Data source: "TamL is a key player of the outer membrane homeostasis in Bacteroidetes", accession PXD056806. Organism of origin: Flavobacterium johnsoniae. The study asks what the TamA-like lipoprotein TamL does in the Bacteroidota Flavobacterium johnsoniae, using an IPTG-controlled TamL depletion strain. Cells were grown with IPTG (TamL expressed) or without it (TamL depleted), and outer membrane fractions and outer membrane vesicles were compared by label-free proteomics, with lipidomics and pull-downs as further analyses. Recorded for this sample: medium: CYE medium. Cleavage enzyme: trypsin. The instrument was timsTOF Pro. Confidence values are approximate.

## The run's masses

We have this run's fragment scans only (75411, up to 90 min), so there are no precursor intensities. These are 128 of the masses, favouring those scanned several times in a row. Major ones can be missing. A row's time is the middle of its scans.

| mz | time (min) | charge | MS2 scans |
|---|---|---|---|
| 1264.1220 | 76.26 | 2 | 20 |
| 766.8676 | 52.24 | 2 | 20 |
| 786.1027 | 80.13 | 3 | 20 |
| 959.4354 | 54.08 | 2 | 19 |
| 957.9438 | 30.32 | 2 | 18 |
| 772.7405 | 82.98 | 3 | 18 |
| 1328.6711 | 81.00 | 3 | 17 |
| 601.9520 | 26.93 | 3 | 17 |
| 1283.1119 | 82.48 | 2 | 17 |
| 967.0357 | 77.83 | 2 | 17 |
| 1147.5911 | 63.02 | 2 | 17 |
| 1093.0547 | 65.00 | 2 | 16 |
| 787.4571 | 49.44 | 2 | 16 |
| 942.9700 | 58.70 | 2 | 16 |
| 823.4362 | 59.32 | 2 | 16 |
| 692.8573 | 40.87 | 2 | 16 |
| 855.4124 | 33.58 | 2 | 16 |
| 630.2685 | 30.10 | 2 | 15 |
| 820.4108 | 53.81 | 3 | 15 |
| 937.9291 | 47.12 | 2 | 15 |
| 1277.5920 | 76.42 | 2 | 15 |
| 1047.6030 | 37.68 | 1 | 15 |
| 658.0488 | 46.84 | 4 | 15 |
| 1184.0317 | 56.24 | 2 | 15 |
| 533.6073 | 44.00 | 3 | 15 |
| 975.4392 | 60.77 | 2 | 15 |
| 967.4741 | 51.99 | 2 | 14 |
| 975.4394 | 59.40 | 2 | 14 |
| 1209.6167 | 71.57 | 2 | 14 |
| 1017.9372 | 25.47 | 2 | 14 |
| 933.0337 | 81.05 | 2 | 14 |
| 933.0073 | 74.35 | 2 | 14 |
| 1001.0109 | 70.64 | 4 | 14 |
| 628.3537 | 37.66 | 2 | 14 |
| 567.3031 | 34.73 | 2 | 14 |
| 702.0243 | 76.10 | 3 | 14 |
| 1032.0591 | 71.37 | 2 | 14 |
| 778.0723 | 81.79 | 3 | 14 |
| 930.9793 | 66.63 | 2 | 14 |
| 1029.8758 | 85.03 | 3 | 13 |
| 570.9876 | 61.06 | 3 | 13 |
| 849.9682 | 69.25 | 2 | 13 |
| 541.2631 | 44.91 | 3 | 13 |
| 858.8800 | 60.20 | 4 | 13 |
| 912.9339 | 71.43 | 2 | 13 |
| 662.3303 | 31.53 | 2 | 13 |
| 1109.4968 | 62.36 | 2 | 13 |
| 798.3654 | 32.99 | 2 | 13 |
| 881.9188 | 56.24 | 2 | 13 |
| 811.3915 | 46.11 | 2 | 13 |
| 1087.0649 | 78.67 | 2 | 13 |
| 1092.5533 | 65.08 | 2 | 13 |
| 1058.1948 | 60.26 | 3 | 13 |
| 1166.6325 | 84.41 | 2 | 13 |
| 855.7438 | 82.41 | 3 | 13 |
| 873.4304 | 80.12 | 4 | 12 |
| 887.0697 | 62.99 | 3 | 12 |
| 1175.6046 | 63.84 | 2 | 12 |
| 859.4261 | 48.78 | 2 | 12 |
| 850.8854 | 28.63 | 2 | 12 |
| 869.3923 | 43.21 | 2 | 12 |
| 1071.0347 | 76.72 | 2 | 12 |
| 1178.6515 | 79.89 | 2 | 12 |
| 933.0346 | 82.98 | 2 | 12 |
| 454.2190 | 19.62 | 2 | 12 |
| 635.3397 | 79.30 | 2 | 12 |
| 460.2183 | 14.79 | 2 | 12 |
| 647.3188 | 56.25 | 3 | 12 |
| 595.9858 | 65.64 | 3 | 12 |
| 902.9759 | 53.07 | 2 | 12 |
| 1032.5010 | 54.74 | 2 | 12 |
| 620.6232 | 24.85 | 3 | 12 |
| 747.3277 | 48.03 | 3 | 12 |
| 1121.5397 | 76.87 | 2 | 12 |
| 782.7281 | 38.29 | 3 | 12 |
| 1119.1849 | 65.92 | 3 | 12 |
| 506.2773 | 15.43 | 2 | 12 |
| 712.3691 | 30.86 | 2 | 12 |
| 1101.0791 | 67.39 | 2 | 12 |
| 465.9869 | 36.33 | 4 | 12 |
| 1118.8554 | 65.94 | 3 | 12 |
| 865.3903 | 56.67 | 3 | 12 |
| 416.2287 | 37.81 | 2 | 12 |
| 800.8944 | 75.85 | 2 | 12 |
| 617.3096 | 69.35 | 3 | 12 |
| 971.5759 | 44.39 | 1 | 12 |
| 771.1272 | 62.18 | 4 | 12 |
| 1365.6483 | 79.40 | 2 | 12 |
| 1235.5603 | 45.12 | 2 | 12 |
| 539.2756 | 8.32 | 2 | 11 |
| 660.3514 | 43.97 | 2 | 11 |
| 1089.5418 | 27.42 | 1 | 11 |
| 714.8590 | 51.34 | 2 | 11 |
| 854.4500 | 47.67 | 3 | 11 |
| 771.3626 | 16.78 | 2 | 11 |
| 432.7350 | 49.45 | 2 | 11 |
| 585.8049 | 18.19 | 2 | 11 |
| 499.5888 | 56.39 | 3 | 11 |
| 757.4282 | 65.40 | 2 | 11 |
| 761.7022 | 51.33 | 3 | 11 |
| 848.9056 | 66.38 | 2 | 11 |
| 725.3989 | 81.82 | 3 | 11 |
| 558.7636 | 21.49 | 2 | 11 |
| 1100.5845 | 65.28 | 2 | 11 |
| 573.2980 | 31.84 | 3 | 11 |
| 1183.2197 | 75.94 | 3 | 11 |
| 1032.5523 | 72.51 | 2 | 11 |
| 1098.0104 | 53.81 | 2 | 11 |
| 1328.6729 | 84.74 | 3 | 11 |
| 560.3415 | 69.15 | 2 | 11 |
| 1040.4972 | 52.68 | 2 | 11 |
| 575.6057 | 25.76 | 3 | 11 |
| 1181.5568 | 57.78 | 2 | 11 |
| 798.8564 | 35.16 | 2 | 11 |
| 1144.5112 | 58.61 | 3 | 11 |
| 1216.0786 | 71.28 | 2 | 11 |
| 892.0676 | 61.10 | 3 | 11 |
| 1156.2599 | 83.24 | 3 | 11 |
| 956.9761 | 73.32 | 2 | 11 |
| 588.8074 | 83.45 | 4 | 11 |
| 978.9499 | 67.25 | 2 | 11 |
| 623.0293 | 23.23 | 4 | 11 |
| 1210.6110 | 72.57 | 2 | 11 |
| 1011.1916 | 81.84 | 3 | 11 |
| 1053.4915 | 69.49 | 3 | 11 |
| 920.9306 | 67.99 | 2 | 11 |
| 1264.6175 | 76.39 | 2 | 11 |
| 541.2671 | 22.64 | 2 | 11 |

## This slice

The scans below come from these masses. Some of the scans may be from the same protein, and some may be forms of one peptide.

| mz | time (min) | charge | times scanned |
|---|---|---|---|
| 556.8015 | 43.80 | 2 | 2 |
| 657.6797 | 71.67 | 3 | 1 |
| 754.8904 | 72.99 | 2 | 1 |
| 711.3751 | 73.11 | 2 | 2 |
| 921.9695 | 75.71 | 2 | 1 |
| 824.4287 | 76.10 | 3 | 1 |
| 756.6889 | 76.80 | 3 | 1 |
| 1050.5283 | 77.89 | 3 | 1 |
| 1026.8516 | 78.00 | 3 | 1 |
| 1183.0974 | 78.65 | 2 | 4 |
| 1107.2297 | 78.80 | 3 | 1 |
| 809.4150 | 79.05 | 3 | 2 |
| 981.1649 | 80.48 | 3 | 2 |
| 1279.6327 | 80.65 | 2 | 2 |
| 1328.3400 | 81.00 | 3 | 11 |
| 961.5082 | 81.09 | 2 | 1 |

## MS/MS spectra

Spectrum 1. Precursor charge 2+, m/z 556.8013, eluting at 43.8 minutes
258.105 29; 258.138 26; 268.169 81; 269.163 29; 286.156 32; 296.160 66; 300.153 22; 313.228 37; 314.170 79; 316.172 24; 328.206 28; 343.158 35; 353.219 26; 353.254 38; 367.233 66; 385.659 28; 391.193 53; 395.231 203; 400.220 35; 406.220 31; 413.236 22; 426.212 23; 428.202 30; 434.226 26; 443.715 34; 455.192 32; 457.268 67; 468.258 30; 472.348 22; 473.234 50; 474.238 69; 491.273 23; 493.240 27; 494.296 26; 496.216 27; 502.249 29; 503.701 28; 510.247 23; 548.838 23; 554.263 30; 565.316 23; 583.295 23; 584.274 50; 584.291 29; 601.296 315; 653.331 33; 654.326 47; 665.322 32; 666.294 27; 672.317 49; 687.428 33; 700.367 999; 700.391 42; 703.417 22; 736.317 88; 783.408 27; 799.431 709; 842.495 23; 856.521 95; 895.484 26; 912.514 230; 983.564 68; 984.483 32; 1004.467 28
Candidates, best first: {"EAIVVQYYK": 0.99}
Ion assignments:
700.367  y(5)+
799.431  y(6)+
601.296  y(4)+
912.514  y(7)+
395.231  b(4)-H2O+
314.170  b(3)+
296.160  b(3)-H2O+
391.193  internal VQY
584.274  y(4)-NH3+
473.234  y(3)+
400.220  y(6)++
455.192  internal QYY
494.296  b(5)-H2O+
895.484  y(7)-NH3+
413.236  b(4)+

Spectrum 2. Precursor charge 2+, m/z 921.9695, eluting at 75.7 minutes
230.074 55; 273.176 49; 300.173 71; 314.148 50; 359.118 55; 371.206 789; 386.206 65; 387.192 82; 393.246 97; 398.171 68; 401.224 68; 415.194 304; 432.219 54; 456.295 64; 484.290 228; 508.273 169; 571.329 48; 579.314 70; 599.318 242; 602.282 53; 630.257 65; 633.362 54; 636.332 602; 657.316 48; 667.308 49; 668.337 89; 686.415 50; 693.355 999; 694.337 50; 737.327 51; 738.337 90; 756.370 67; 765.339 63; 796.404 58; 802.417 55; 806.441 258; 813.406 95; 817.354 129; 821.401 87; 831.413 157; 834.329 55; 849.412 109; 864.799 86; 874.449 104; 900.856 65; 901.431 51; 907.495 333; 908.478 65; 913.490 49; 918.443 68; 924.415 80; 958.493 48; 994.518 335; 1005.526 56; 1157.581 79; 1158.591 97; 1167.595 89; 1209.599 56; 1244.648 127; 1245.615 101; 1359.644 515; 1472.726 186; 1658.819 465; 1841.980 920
Candidates, best first: {"AIWIDSYSTIGGADFVK": 0.99}
Ion assignments:
693.355  y(7)+
371.206  b(3)+
636.332  y(6)+
1359.644  y(13)+
1658.819  y(15)+
994.518  y(10)+
907.495  y(9)+
415.194  internal WID
806.441  y(8)+
599.318  b(5)+
484.290  b(4)+
1472.726  y(14)+
508.273  y(4)+
831.413  b(7)-H2O+
849.412  b(7)+
393.246  y(3)+
1158.591  y(11)+ isotope
668.337  b(6)-H2O+
821.401  y(15)-NH3++
1157.581  y(11)+
300.173  internal IW
579.314  y(5)+
918.443  b(8)-H2O+
456.295  a(4)+

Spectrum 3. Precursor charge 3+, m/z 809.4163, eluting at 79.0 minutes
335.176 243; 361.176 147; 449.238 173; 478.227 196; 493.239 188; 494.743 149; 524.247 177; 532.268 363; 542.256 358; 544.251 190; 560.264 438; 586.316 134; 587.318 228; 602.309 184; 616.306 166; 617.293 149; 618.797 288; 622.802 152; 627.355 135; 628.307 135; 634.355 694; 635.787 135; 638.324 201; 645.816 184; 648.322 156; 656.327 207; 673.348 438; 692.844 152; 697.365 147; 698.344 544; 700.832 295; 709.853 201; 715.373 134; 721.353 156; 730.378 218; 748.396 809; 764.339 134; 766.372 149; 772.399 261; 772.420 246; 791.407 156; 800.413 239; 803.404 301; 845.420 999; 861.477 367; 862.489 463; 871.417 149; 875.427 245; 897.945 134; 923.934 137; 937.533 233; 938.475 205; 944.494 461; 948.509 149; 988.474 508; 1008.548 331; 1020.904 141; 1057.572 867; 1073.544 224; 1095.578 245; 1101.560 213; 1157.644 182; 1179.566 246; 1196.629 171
Candidates, best first: {"NKTELDTWIETSFLNPYNIK": 0.90}
Ion assignments:
748.396  y(6)+
634.355  y(5)+
988.474  b(8)+
861.477  y(7)+
1008.548  y(8)+
803.404  p-H2O+++
700.832  b(12)-H2O++
1095.578  y(9)+
1101.560  b(9)+
709.853  b(12)++
449.238  internal TSFL
1196.629  y(10)+
494.743  b(8)++
586.316  b(5)+
Probable second peptide in the scan: ASSSQVLVFSYIGMK/2 at m/z 808.92, with y(3)+ 335.176, b(6)+ 560.264, b(7)+ 673.348, b(8)+ 772.420, y(7)+ 845.420, y(8)+ 944.494, y(9)+ 1057.572

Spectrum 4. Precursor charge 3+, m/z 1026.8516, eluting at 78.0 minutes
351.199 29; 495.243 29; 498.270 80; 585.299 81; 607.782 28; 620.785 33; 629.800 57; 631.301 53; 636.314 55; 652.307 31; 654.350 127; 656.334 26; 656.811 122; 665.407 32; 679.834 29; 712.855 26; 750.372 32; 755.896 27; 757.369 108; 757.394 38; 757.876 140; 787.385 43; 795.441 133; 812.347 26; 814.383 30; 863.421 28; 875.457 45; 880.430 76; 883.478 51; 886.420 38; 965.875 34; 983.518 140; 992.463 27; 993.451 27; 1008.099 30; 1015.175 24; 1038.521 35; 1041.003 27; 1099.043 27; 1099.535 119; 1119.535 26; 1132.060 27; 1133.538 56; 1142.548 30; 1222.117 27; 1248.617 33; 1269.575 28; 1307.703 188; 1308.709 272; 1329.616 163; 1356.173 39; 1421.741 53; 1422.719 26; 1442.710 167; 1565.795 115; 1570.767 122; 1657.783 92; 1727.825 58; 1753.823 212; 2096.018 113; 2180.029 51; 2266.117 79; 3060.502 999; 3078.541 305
Candidates, best first: {"HVANVDPFYNTALAGSNPNLTSPLSFGFK": 0.99}
Ion assignments:
3078.541  p+
1308.709  y(12)+ isotope
1753.823  b(17)-H2O+
1307.703  y(12)+
1442.710  b(13)+
1329.616  b(12)+
757.876  b(14)++ isotope
983.518  y(9)+
795.441  y(7)+
654.350  y(12)++
656.811  b(12)-NH3++
1570.767  b(15)+
1565.795  y(15)+
2096.018  b(20)+
757.369  b(14)++
1657.783  b(16)+
585.299  y(5)+
498.270  y(4)+
2266.117  b(22)-H2O+
880.430  b(8)+
629.800  b(11)++
1133.538  b(22)-H2O++
636.314  b(6)+
1421.741  y(13)+
2180.029  b(21)-NH3+
875.457  y(17)++
1356.173  b(26)-NH3++
886.420  b(17)++
620.785  b(11)-H2O++
1142.548  b(22)++
351.199  y(3)+
863.421  b(8)-NH3+
1099.043  b(21)++
1222.117  y(23)++
712.855  b(13)-H2O++

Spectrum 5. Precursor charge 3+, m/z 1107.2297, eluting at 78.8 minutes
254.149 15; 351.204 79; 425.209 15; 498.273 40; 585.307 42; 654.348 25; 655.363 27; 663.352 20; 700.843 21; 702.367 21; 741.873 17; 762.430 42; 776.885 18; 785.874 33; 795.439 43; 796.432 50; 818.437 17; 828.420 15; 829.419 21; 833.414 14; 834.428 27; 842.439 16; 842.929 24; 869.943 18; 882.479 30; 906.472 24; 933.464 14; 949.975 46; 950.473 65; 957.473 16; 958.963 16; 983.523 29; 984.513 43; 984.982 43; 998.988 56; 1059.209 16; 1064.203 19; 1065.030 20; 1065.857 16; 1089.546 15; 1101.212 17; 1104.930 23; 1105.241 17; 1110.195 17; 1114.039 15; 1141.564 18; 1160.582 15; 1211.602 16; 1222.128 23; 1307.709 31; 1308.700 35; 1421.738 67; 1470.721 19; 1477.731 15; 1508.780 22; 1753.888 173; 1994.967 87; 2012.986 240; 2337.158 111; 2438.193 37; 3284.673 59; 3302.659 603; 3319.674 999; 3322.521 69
Compared with scan 4, the neutral mass is about 241.13 Da heavier. The peaks in common include that scan's y(4)+, y(5)+, y(7)+, y(9)+, y(12)+, y(12)++, y(13)+ and y(23)++. Moved by the same mass: that scan's b(20)+ to 2337.158 (b(23)+ here).
Candidates, best first: {"GLAHVANVDPFYNTALAGSNPNLTSPLSFGFK": 0.90}
Ion assignments:
3319.674  p+
2012.986  b(20)+
2337.158  b(23)+
1994.967  b(20)-H2O+
351.204  y(3)+
1421.738  y(13)+
950.473  b(19)++ isotope
949.975  b(19)++
795.439  y(7)+
585.307  y(5)+
762.430  b(8)+
498.273  y(4)+
2438.193  b(24)+
785.874  b(15)++
1307.709  y(12)+
882.479  y(8)+
983.523  y(9)+
654.348  y(12)++
906.472  b(18)++
1222.128  y(23)++
1508.780  y(14)+
702.367  y(13)-H2O++
663.352  b(7)+
776.885  b(15)-H2O++
1101.212  p-H2O+++
957.473  b(10)-NH3+
842.439  b(16)++
1160.582  b(23)-NH3++
833.414  b(16)-H2O++

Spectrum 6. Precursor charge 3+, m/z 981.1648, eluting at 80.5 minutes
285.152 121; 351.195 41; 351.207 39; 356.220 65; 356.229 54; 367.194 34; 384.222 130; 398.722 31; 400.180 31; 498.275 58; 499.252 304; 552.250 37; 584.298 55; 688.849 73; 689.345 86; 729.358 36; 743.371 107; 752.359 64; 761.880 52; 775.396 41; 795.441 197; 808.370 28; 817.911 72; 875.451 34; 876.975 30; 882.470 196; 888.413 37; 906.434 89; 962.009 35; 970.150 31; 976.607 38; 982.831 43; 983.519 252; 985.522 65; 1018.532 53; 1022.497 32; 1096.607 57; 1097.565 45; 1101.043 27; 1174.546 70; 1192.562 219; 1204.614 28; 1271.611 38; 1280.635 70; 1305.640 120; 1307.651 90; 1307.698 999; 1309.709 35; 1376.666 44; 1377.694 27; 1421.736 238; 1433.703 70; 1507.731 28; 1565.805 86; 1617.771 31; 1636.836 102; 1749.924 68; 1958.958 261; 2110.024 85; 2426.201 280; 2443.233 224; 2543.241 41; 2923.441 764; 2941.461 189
Against scan 4, this peptide measures about 137.06 Da lighter. The peaks in common include that scan's y(3)+, y(4)+, y(7)+, y(9)+, y(12)+, y(13)+, y(15)+ and y(17)++. Shifted by that mass: that scan's b(6)+ to 499.252 (b(5)+ here), b(8)+ to 743.371 (b(7)+ here), b(12)+ to 1192.562 (b(11)+ here), b(13)+ to 1305.640 (b(12)+ here), b(15)+ to 1433.703 (b(14)+ here).
Candidates, best first: {"VANVDPFYNTALAGSNPNLTSPLSFGFK": 0.99}
Ion assignments:
1307.698  y(12)+
499.252  b(5)+
2426.201  b(24)-H2O+
1958.958  b(19)+
983.519  y(9)+
1421.736  y(13)+
2443.233  y(23)+
1192.562  b(11)+
795.441  y(7)+
882.470  y(8)+
2941.461  p+
384.222  b(4)+
285.152  b(3)+
1305.640  b(12)+
743.371  b(7)+
1636.836  y(16)+
906.434  b(8)+
1565.805  y(15)+
1433.703  b(14)+
1174.546  b(11)-H2O+
1749.924  y(17)+
498.275  y(4)+
1096.607  y(10)+
356.229  a(4)+
1018.532  y(20)++
1376.666  b(13)+
351.207  y(3)+
888.413  b(8)-H2O+
875.451  y(17)++
367.194  b(4)-NH3+
1617.771  b(16)-NH3+
400.180  internal ANVD
1377.694  y(26)-NH3++

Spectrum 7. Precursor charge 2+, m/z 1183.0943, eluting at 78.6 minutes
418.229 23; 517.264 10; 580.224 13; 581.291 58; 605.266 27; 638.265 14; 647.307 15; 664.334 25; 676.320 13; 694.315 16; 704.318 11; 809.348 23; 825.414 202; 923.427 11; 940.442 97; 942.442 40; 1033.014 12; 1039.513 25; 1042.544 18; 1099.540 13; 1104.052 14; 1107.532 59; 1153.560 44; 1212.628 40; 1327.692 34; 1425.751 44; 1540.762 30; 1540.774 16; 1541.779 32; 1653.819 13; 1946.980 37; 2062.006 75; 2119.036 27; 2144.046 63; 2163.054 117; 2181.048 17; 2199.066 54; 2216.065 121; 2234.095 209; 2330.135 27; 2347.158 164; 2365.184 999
Candidates, best first: {"TTVTNFGLAHVANVDPFYNTAL": 0.99}
Ion assignments:
2365.184  p+
2234.095  b(21)+
825.414  y(7)+
2216.065  b(21)-H2O+
2163.054  b(20)+
940.442  y(8)+
2062.006  b(19)+
581.291  y(5)+
1153.560  y(10)+
1425.751  b(14)+
1212.628  b(12)+
664.334  b(6)+
1039.513  y(9)+
418.229  y(4)+
1042.544  b(10)+
1540.774  b(15)+
647.307  b(6)-NH3+
923.427  y(8)-NH3+
704.318  b(7)-NH3+
517.264  b(5)+

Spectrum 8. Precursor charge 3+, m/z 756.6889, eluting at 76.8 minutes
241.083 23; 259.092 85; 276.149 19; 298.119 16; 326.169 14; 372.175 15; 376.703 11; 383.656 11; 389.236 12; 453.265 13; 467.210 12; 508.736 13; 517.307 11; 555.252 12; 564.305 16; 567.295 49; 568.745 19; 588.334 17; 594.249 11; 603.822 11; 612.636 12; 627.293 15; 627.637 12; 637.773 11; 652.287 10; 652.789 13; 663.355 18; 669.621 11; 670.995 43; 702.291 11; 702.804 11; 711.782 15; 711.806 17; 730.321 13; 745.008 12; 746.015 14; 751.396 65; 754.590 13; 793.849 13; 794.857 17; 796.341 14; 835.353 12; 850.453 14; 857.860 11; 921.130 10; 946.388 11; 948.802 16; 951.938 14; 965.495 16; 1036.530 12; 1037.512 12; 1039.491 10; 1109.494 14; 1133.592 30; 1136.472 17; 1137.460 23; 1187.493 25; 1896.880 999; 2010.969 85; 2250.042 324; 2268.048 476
Candidates, best first: no confident match

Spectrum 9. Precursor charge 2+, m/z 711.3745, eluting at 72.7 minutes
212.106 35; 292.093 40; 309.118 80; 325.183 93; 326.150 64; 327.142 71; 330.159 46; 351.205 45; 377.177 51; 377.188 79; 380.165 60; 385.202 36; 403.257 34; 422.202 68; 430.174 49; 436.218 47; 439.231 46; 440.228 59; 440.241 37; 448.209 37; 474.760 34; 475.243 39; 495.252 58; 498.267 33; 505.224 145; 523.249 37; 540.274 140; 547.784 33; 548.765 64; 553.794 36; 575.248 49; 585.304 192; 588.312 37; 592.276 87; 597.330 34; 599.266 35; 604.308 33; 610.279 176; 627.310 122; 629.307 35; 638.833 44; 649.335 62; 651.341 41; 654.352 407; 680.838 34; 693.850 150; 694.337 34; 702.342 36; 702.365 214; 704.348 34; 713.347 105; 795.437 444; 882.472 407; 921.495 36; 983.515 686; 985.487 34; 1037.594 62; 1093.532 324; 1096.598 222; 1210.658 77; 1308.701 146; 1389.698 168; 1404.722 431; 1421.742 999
Compared with scan 6, this peptide measures about 1519.74 Da lighter. The peaks in common include scan 6's y(3)+, y(4)+, y(7)+, y(8)+, y(9)+ and y(10)+. Moved by the same mass: that scan's b(19)+ to 439.231 (b(4)+ here).
Candidates, best first: {"NPNLTSPLSFGFK": 0.99}
Ion assignments:
1421.742  p+
983.515  y(9)+
795.437  y(7)+
882.472  y(8)+
654.352  y(12)++
1096.598  y(10)+
702.365  p-H2O++
585.304  y(5)+
610.279  b(6)-NH3+
540.274  b(5)+
627.310  b(6)+
309.118  b(3)-NH3+
1210.658  y(11)+
422.202  b(4)-NH3+
326.150  b(3)+
649.335  internal PLSFGF
439.231  b(4)+
351.205  y(3)+
523.249  b(5)-NH3+
212.106  b(2)+
498.267  y(4)+

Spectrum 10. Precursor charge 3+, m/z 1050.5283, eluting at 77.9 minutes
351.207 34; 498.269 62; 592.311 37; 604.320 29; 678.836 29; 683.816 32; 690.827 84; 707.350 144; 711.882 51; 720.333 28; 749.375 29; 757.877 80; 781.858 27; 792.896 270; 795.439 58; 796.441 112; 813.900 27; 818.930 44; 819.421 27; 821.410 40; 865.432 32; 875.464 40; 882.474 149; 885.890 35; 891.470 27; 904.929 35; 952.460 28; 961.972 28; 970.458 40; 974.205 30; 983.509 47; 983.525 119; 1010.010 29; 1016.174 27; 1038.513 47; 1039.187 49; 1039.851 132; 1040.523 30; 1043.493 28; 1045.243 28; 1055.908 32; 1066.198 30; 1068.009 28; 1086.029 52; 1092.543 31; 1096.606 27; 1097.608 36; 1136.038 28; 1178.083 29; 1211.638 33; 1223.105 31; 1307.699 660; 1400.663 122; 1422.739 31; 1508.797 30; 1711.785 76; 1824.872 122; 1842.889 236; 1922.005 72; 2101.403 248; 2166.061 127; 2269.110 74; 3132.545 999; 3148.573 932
Compared with scan 4, this peptide measures about 71.03 Da heavier. Shared peaks include scan 4's y(3)+, y(4)+, y(7)+, y(9)+, y(12)+ and y(17)++. Shifted by that mass, divided by the ion's charge: scan 4's b(6)+ to 707.350 (b(7)+ here), b(12)+ to 1400.663 (b(13)+ here), b(14)++ to 792.896 (b(15)++ here), b(22)++ to 1178.083 (b(23)++ here).
Candidates, best first: {"AHVANVDPFYNTALAGSNPNLTSPLSFGFK": 0.99}
Ion assignments:
1307.699  y(12)+
792.896  b(15)++
1842.889  b(18)+
882.474  y(8)+
707.350  b(7)+
1824.872  b(18)-H2O+
1400.663  b(13)+
983.525  y(9)+
1711.785  b(17)-NH3+
1922.005  y(19)+
498.269  y(4)+
795.439  y(7)+
818.930  y(16)++
875.464  y(17)++
821.410  b(16)++
970.458  b(19)++
592.311  b(6)+
1097.608  y(10)+ isotope
351.207  y(3)+
865.432  y(8)-NH3+
1508.797  y(14)+
1010.010  y(20)-NH3++
1178.083  b(23)++
961.972  b(19)-NH3++
1096.606  y(10)+

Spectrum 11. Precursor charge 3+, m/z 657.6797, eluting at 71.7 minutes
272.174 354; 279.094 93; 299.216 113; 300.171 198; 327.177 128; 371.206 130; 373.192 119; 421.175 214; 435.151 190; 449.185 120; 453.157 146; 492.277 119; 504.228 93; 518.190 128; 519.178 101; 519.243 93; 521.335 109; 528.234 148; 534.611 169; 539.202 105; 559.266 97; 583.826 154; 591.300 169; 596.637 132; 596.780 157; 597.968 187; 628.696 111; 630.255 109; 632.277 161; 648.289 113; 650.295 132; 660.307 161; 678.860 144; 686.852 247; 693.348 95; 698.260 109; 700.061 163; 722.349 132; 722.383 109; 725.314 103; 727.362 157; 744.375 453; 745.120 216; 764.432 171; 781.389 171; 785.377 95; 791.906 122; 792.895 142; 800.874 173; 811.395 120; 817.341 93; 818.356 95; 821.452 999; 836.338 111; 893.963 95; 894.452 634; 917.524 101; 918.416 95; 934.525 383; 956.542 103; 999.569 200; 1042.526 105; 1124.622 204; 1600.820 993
Compared with scan 2, this peptide measures about 128.09 Da heavier. Shared peaks include that scan's b(3)+. Moved by the same mass: scan 2's y(3)+ to 521.335 (y(4)+ here), y(6)+ to 764.432 (y(7)+ here), y(7)+ to 821.452 (y(8)+ here), y(8)+ to 934.525 (y(9)+ here), y(14)+ to 1600.820 (y(15)+ here).
Candidates, best first: {"AIWIDSYSTIGGADFVKK": 0.90}
Ion assignments:
821.452  y(8)+
1600.820  y(15)+
744.375  y(14)++
934.525  y(9)+
686.852  y(13)++
764.432  y(7)+
453.157  internal DSYS
371.206  b(3)+
791.906  y(15)-H2O++
521.335  y(4)+
917.524  y(9)-NH3+
893.963  y(16)++

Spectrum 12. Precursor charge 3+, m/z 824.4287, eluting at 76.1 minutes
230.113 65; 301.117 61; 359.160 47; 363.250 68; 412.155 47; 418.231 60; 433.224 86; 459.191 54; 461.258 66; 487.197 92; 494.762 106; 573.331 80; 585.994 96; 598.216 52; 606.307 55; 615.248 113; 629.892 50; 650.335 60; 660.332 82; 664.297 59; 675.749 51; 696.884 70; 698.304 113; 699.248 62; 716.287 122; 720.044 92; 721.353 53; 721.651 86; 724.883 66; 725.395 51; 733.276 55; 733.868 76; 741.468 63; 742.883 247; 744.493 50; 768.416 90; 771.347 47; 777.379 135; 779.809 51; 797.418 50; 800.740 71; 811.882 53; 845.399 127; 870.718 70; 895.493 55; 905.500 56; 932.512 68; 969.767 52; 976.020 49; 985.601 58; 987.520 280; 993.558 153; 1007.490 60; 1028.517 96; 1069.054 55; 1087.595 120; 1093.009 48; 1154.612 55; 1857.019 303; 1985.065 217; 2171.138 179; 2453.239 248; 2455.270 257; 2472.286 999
Candidates, best first: {"N(deam)GQWQTPVIKPYAPILMDPSSK": 0.80, "NGQ(deam)WQTPVIKPYAPILMDPSSK": 0.05}
Positional isomers that this scan does not fully resolve.
Ion assignments (best match):
1857.019  y(17)+
987.520  y(9)+
742.883  b(13)++
1985.065  y(18)+
2171.138  y(19)+
777.379  y(7)+
716.287  b(6)+
615.248  b(5)+
487.197  b(4)+
733.868  b(13)-H2O++
301.117  b(3)+
418.231  y(4)+
1007.490  b(9)-H2O+
664.297  y(6)+
895.493  b(16)-H2O++
598.216  b(5)-NH3+

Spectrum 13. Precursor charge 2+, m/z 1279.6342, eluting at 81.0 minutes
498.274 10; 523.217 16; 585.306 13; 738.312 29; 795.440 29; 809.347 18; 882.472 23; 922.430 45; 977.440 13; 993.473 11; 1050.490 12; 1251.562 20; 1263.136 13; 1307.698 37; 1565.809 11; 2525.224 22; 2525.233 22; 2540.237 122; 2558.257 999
Against scan 6, this peptide measures about 383.22 Da lighter. The peaks in common include scan 6's y(4)+, y(7)+, y(8)+, y(12)+ and y(15)+. Shifted by that mass: that scan's b(8)+ to 523.217 (b(4)+ here), b(11)+ to 809.347 (b(7)+ here), b(12)+ to 922.430 (b(8)+ here), b(14)+ to 1050.490 (b(10)+ here).
Candidates, best first: {"DPFYNTALAGSNPNLTSPLSFGFK": 0.90}
Ion assignments:
2558.257  p+
922.430  b(8)+
1307.698  y(12)+
738.312  b(6)+
795.440  y(7)+
882.472  y(8)+
1251.562  b(12)+
809.347  b(7)+
523.217  b(4)+
585.306  y(5)+
1050.490  b(10)+
1565.809  y(15)+
993.473  b(9)+
498.274  y(4)+

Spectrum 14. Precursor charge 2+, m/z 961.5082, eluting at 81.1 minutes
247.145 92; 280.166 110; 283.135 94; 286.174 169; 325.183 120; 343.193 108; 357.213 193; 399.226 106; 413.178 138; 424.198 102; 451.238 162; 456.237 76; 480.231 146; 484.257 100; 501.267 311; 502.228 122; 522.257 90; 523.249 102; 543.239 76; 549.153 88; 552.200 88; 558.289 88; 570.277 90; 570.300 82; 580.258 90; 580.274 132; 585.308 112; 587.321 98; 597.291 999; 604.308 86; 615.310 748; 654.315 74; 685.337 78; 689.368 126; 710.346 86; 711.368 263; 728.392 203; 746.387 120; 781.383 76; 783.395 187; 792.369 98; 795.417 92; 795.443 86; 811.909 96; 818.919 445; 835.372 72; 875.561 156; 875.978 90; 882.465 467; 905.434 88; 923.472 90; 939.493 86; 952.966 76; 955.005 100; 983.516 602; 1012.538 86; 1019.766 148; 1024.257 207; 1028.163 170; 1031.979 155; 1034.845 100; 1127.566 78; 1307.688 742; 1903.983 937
Compared with scan 9, this peptide measures about 500.27 Da heavier. Recurring here: scan 9's y(5)+, y(7)+, y(8)+ and y(9)+. Shifted by that mass: scan 9's b(4)+ to 939.493 (b(10)+ here), b(6)+ to 1127.566 (b(12)+ here).
Candidates, best first: {"TALAGSNPNLTSPLSFGFK": 0.90}
Ion assignments:
597.291  b(7)-H2O+
615.310  b(7)+
1307.688  y(12)+
983.516  y(9)+
882.465  y(8)+
818.919  y(16)++
501.267  b(6)+
711.368  y(13)++
357.213  b(4)+
783.395  y(15)++
286.174  b(3)+
413.178  internal SNPN
746.387  y(14)-NH3++
585.308  y(5)+
399.226  internal LTSP
795.443  y(7)+
939.493  b(10)+
1127.566  b(12)+

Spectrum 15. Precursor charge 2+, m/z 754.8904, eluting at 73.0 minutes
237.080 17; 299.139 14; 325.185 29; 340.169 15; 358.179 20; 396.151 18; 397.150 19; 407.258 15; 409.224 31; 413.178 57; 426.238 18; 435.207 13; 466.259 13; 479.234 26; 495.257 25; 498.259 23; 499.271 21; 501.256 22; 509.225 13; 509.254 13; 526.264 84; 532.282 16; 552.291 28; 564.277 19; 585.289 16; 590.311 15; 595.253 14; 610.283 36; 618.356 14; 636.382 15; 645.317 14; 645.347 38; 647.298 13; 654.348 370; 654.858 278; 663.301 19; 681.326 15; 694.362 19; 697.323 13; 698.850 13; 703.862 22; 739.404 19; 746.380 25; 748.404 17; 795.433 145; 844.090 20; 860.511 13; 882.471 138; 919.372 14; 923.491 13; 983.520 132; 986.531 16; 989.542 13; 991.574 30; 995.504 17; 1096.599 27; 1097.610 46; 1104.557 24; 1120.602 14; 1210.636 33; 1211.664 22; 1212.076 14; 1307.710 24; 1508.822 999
Relative to scan 9, this peptide measures about 87.03 Da heavier. Shared peaks include that scan's y(7)+, y(8)+, y(9)+, y(10)+, y(11)+ and y(12)++. Moved by the same mass: that scan's b(2)+ to 299.139 (b(3)+ here), b(3)+ to 413.178 (b(4)+ here), b(4)+ to 526.264 (b(5)+ here).
Candidates, best first: {"SNPNLTSPLSFGFK": 0.90}
Ion assignments:
654.348  y(12)++
795.433  y(7)+
882.471  y(8)+
983.520  y(9)+
526.264  b(5)+
413.178  b(4)+
645.347  y(12)-H2O++
610.283  b(6)-NH3+
1210.636  y(11)+
325.185  internal PNL
1096.599  y(10)+
746.380  p-NH3++
1307.710  y(12)+
396.151  b(4)-NH3+
299.139  b(3)+
697.323  b(7)-NH3+

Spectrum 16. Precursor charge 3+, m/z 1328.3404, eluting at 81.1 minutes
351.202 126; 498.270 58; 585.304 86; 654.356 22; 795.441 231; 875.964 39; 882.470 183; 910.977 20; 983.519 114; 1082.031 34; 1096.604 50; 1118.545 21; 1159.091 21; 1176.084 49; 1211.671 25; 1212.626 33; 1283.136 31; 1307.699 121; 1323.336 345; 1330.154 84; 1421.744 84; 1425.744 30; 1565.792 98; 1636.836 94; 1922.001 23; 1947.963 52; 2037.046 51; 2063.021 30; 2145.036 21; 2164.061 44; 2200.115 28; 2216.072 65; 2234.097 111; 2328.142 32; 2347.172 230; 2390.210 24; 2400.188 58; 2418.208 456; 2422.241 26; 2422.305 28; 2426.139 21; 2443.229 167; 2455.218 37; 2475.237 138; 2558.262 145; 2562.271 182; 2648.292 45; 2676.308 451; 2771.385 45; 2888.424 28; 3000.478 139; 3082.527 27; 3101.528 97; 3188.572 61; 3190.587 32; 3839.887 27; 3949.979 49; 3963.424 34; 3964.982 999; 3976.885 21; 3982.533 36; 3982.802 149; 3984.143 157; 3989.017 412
Compared with scan 5, the neutral mass is about 663.33 Da heavier. Shared peaks include scan 5's y(4)+, y(5)+, y(7)+, y(8)+, y(9)+, y(12)+, y(12)++ and y(13)+. Shifted by that mass: that scan's b(8)+ to 1425.744 (b(14)+ here), b(20)+ to 2676.308 (b(26)+ here), b(23)+ to 3000.478 (b(29)+ here), b(24)+ to 3101.528 (b(30)+ here).
Candidates, best first: {"TTVTNFGLAHVANVDPFYNTALAGSNPNLTSPLSFGFK": 0.99}
Ion assignments:
2418.208  b(23)+
2676.308  b(26)+
795.441  y(7)+
2347.172  b(22)+
882.470  y(8)+
2562.271  b(25)+
2443.229  y(23)+
2558.262  y(24)+
3000.478  b(29)+
2475.237  b(24)+
351.202  y(3)+
1307.699  y(12)+
983.519  y(9)+
2234.097  b(21)+
1565.792  y(15)+
3101.528  b(30)+
1636.836  y(16)+
585.304  y(5)+
1421.744  y(13)+
1330.154  b(26)-NH3++
2216.072  b(21)-H2O+
3188.572  b(31)+
498.270  y(4)+
2400.188  b(23)-H2O+
1947.963  b(18)+
1096.604  y(10)+
2771.385  y(26)+
1082.031  b(20)++
1212.626  b(12)+
2328.142  y(22)-H2O+
1425.744  b(14)+
2390.210  a(23)+
1922.001  y(19)+
654.356  y(12)++
2145.036  b(20)-H2O+
910.977  y(18)++

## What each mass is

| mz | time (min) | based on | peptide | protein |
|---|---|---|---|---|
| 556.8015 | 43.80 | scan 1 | EAIVVQYYK | Substrate import-associated zinc metallohydrolase lipoprotein (A0A1M5SS23) |
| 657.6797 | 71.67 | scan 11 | AIWIDSYSTIGGADFVKK | Substrate import-associated zinc metallohydrolase lipoprotein (A0A1M5SS23) |
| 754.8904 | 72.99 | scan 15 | SNPNLTSPLSFGFK | Uncharacterized protein (A5FEB7) |
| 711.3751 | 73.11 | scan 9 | NPNLTSPLSFGFK | Uncharacterized protein (A5FEB7) |
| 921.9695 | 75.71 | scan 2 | AIWIDSYSTIGGADFVK | Substrate import-associated zinc metallohydrolase lipoprotein (A0A1M5SS23) |
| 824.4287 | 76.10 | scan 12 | N(deam)GQWQTPVIKPYAPILMDPSSK (site uncertain) | Branched-chain-amino-acid aminotransferase (A5FAK5) |
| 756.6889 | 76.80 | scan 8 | unlabelled | - |
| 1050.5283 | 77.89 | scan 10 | AHVANVDPFYNTALAGSNPNLTSPLSFGFK | Uncharacterized protein (A5FEB7) |
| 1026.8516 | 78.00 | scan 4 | HVANVDPFYNTALAGSNPNLTSPLSFGFK | Uncharacterized protein (A5FEB7) |
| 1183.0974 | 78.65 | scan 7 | TTVTNFGLAHVANVDPFYNTAL | Uncharacterized protein (A5FEB7) |
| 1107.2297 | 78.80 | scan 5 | GLAHVANVDPFYNTALAGSNPNLTSPLSFGFK | Uncharacterized protein (A5FEB7) |
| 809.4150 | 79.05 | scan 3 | NKTELDTWIETSFLNPYNIK | Substrate import-associated zinc metallohydrolase lipoprotein (A0A1M5SS23) |
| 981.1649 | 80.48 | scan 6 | VANVDPFYNTALAGSNPNLTSPLSFGFK | Uncharacterized protein (A5FEB7) |
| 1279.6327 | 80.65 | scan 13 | DPFYNTALAGSNPNLTSPLSFGFK | Uncharacterized protein (A5FEB7) |
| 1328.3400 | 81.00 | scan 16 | TTVTNFGLAHVANVDPFYNTALAGSNPNLTSPLSFGFK | Uncharacterized protein (A5FEB7) |
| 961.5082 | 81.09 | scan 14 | TALAGSNPNLTSPLSFGFK | Uncharacterized protein (A5FEB7) |

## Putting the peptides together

- Scans 1, 2, 3 and 11: 4 peptides of Substrate import-associated zinc metallohydrolase lipoprotein (SAMN05444388_11093, A0A1M5SS23). These scans cover residues 41-60, 93-110 and 256-264 of its 288 residues.
- Scans 4, 5, 6, 7, 9, 10, 13, 14, 15 and 16: 10 peptides of Uncharacterized protein (Fjoh_3442, A5FEB7). These scans cover residues 172-209 of its 212 residues.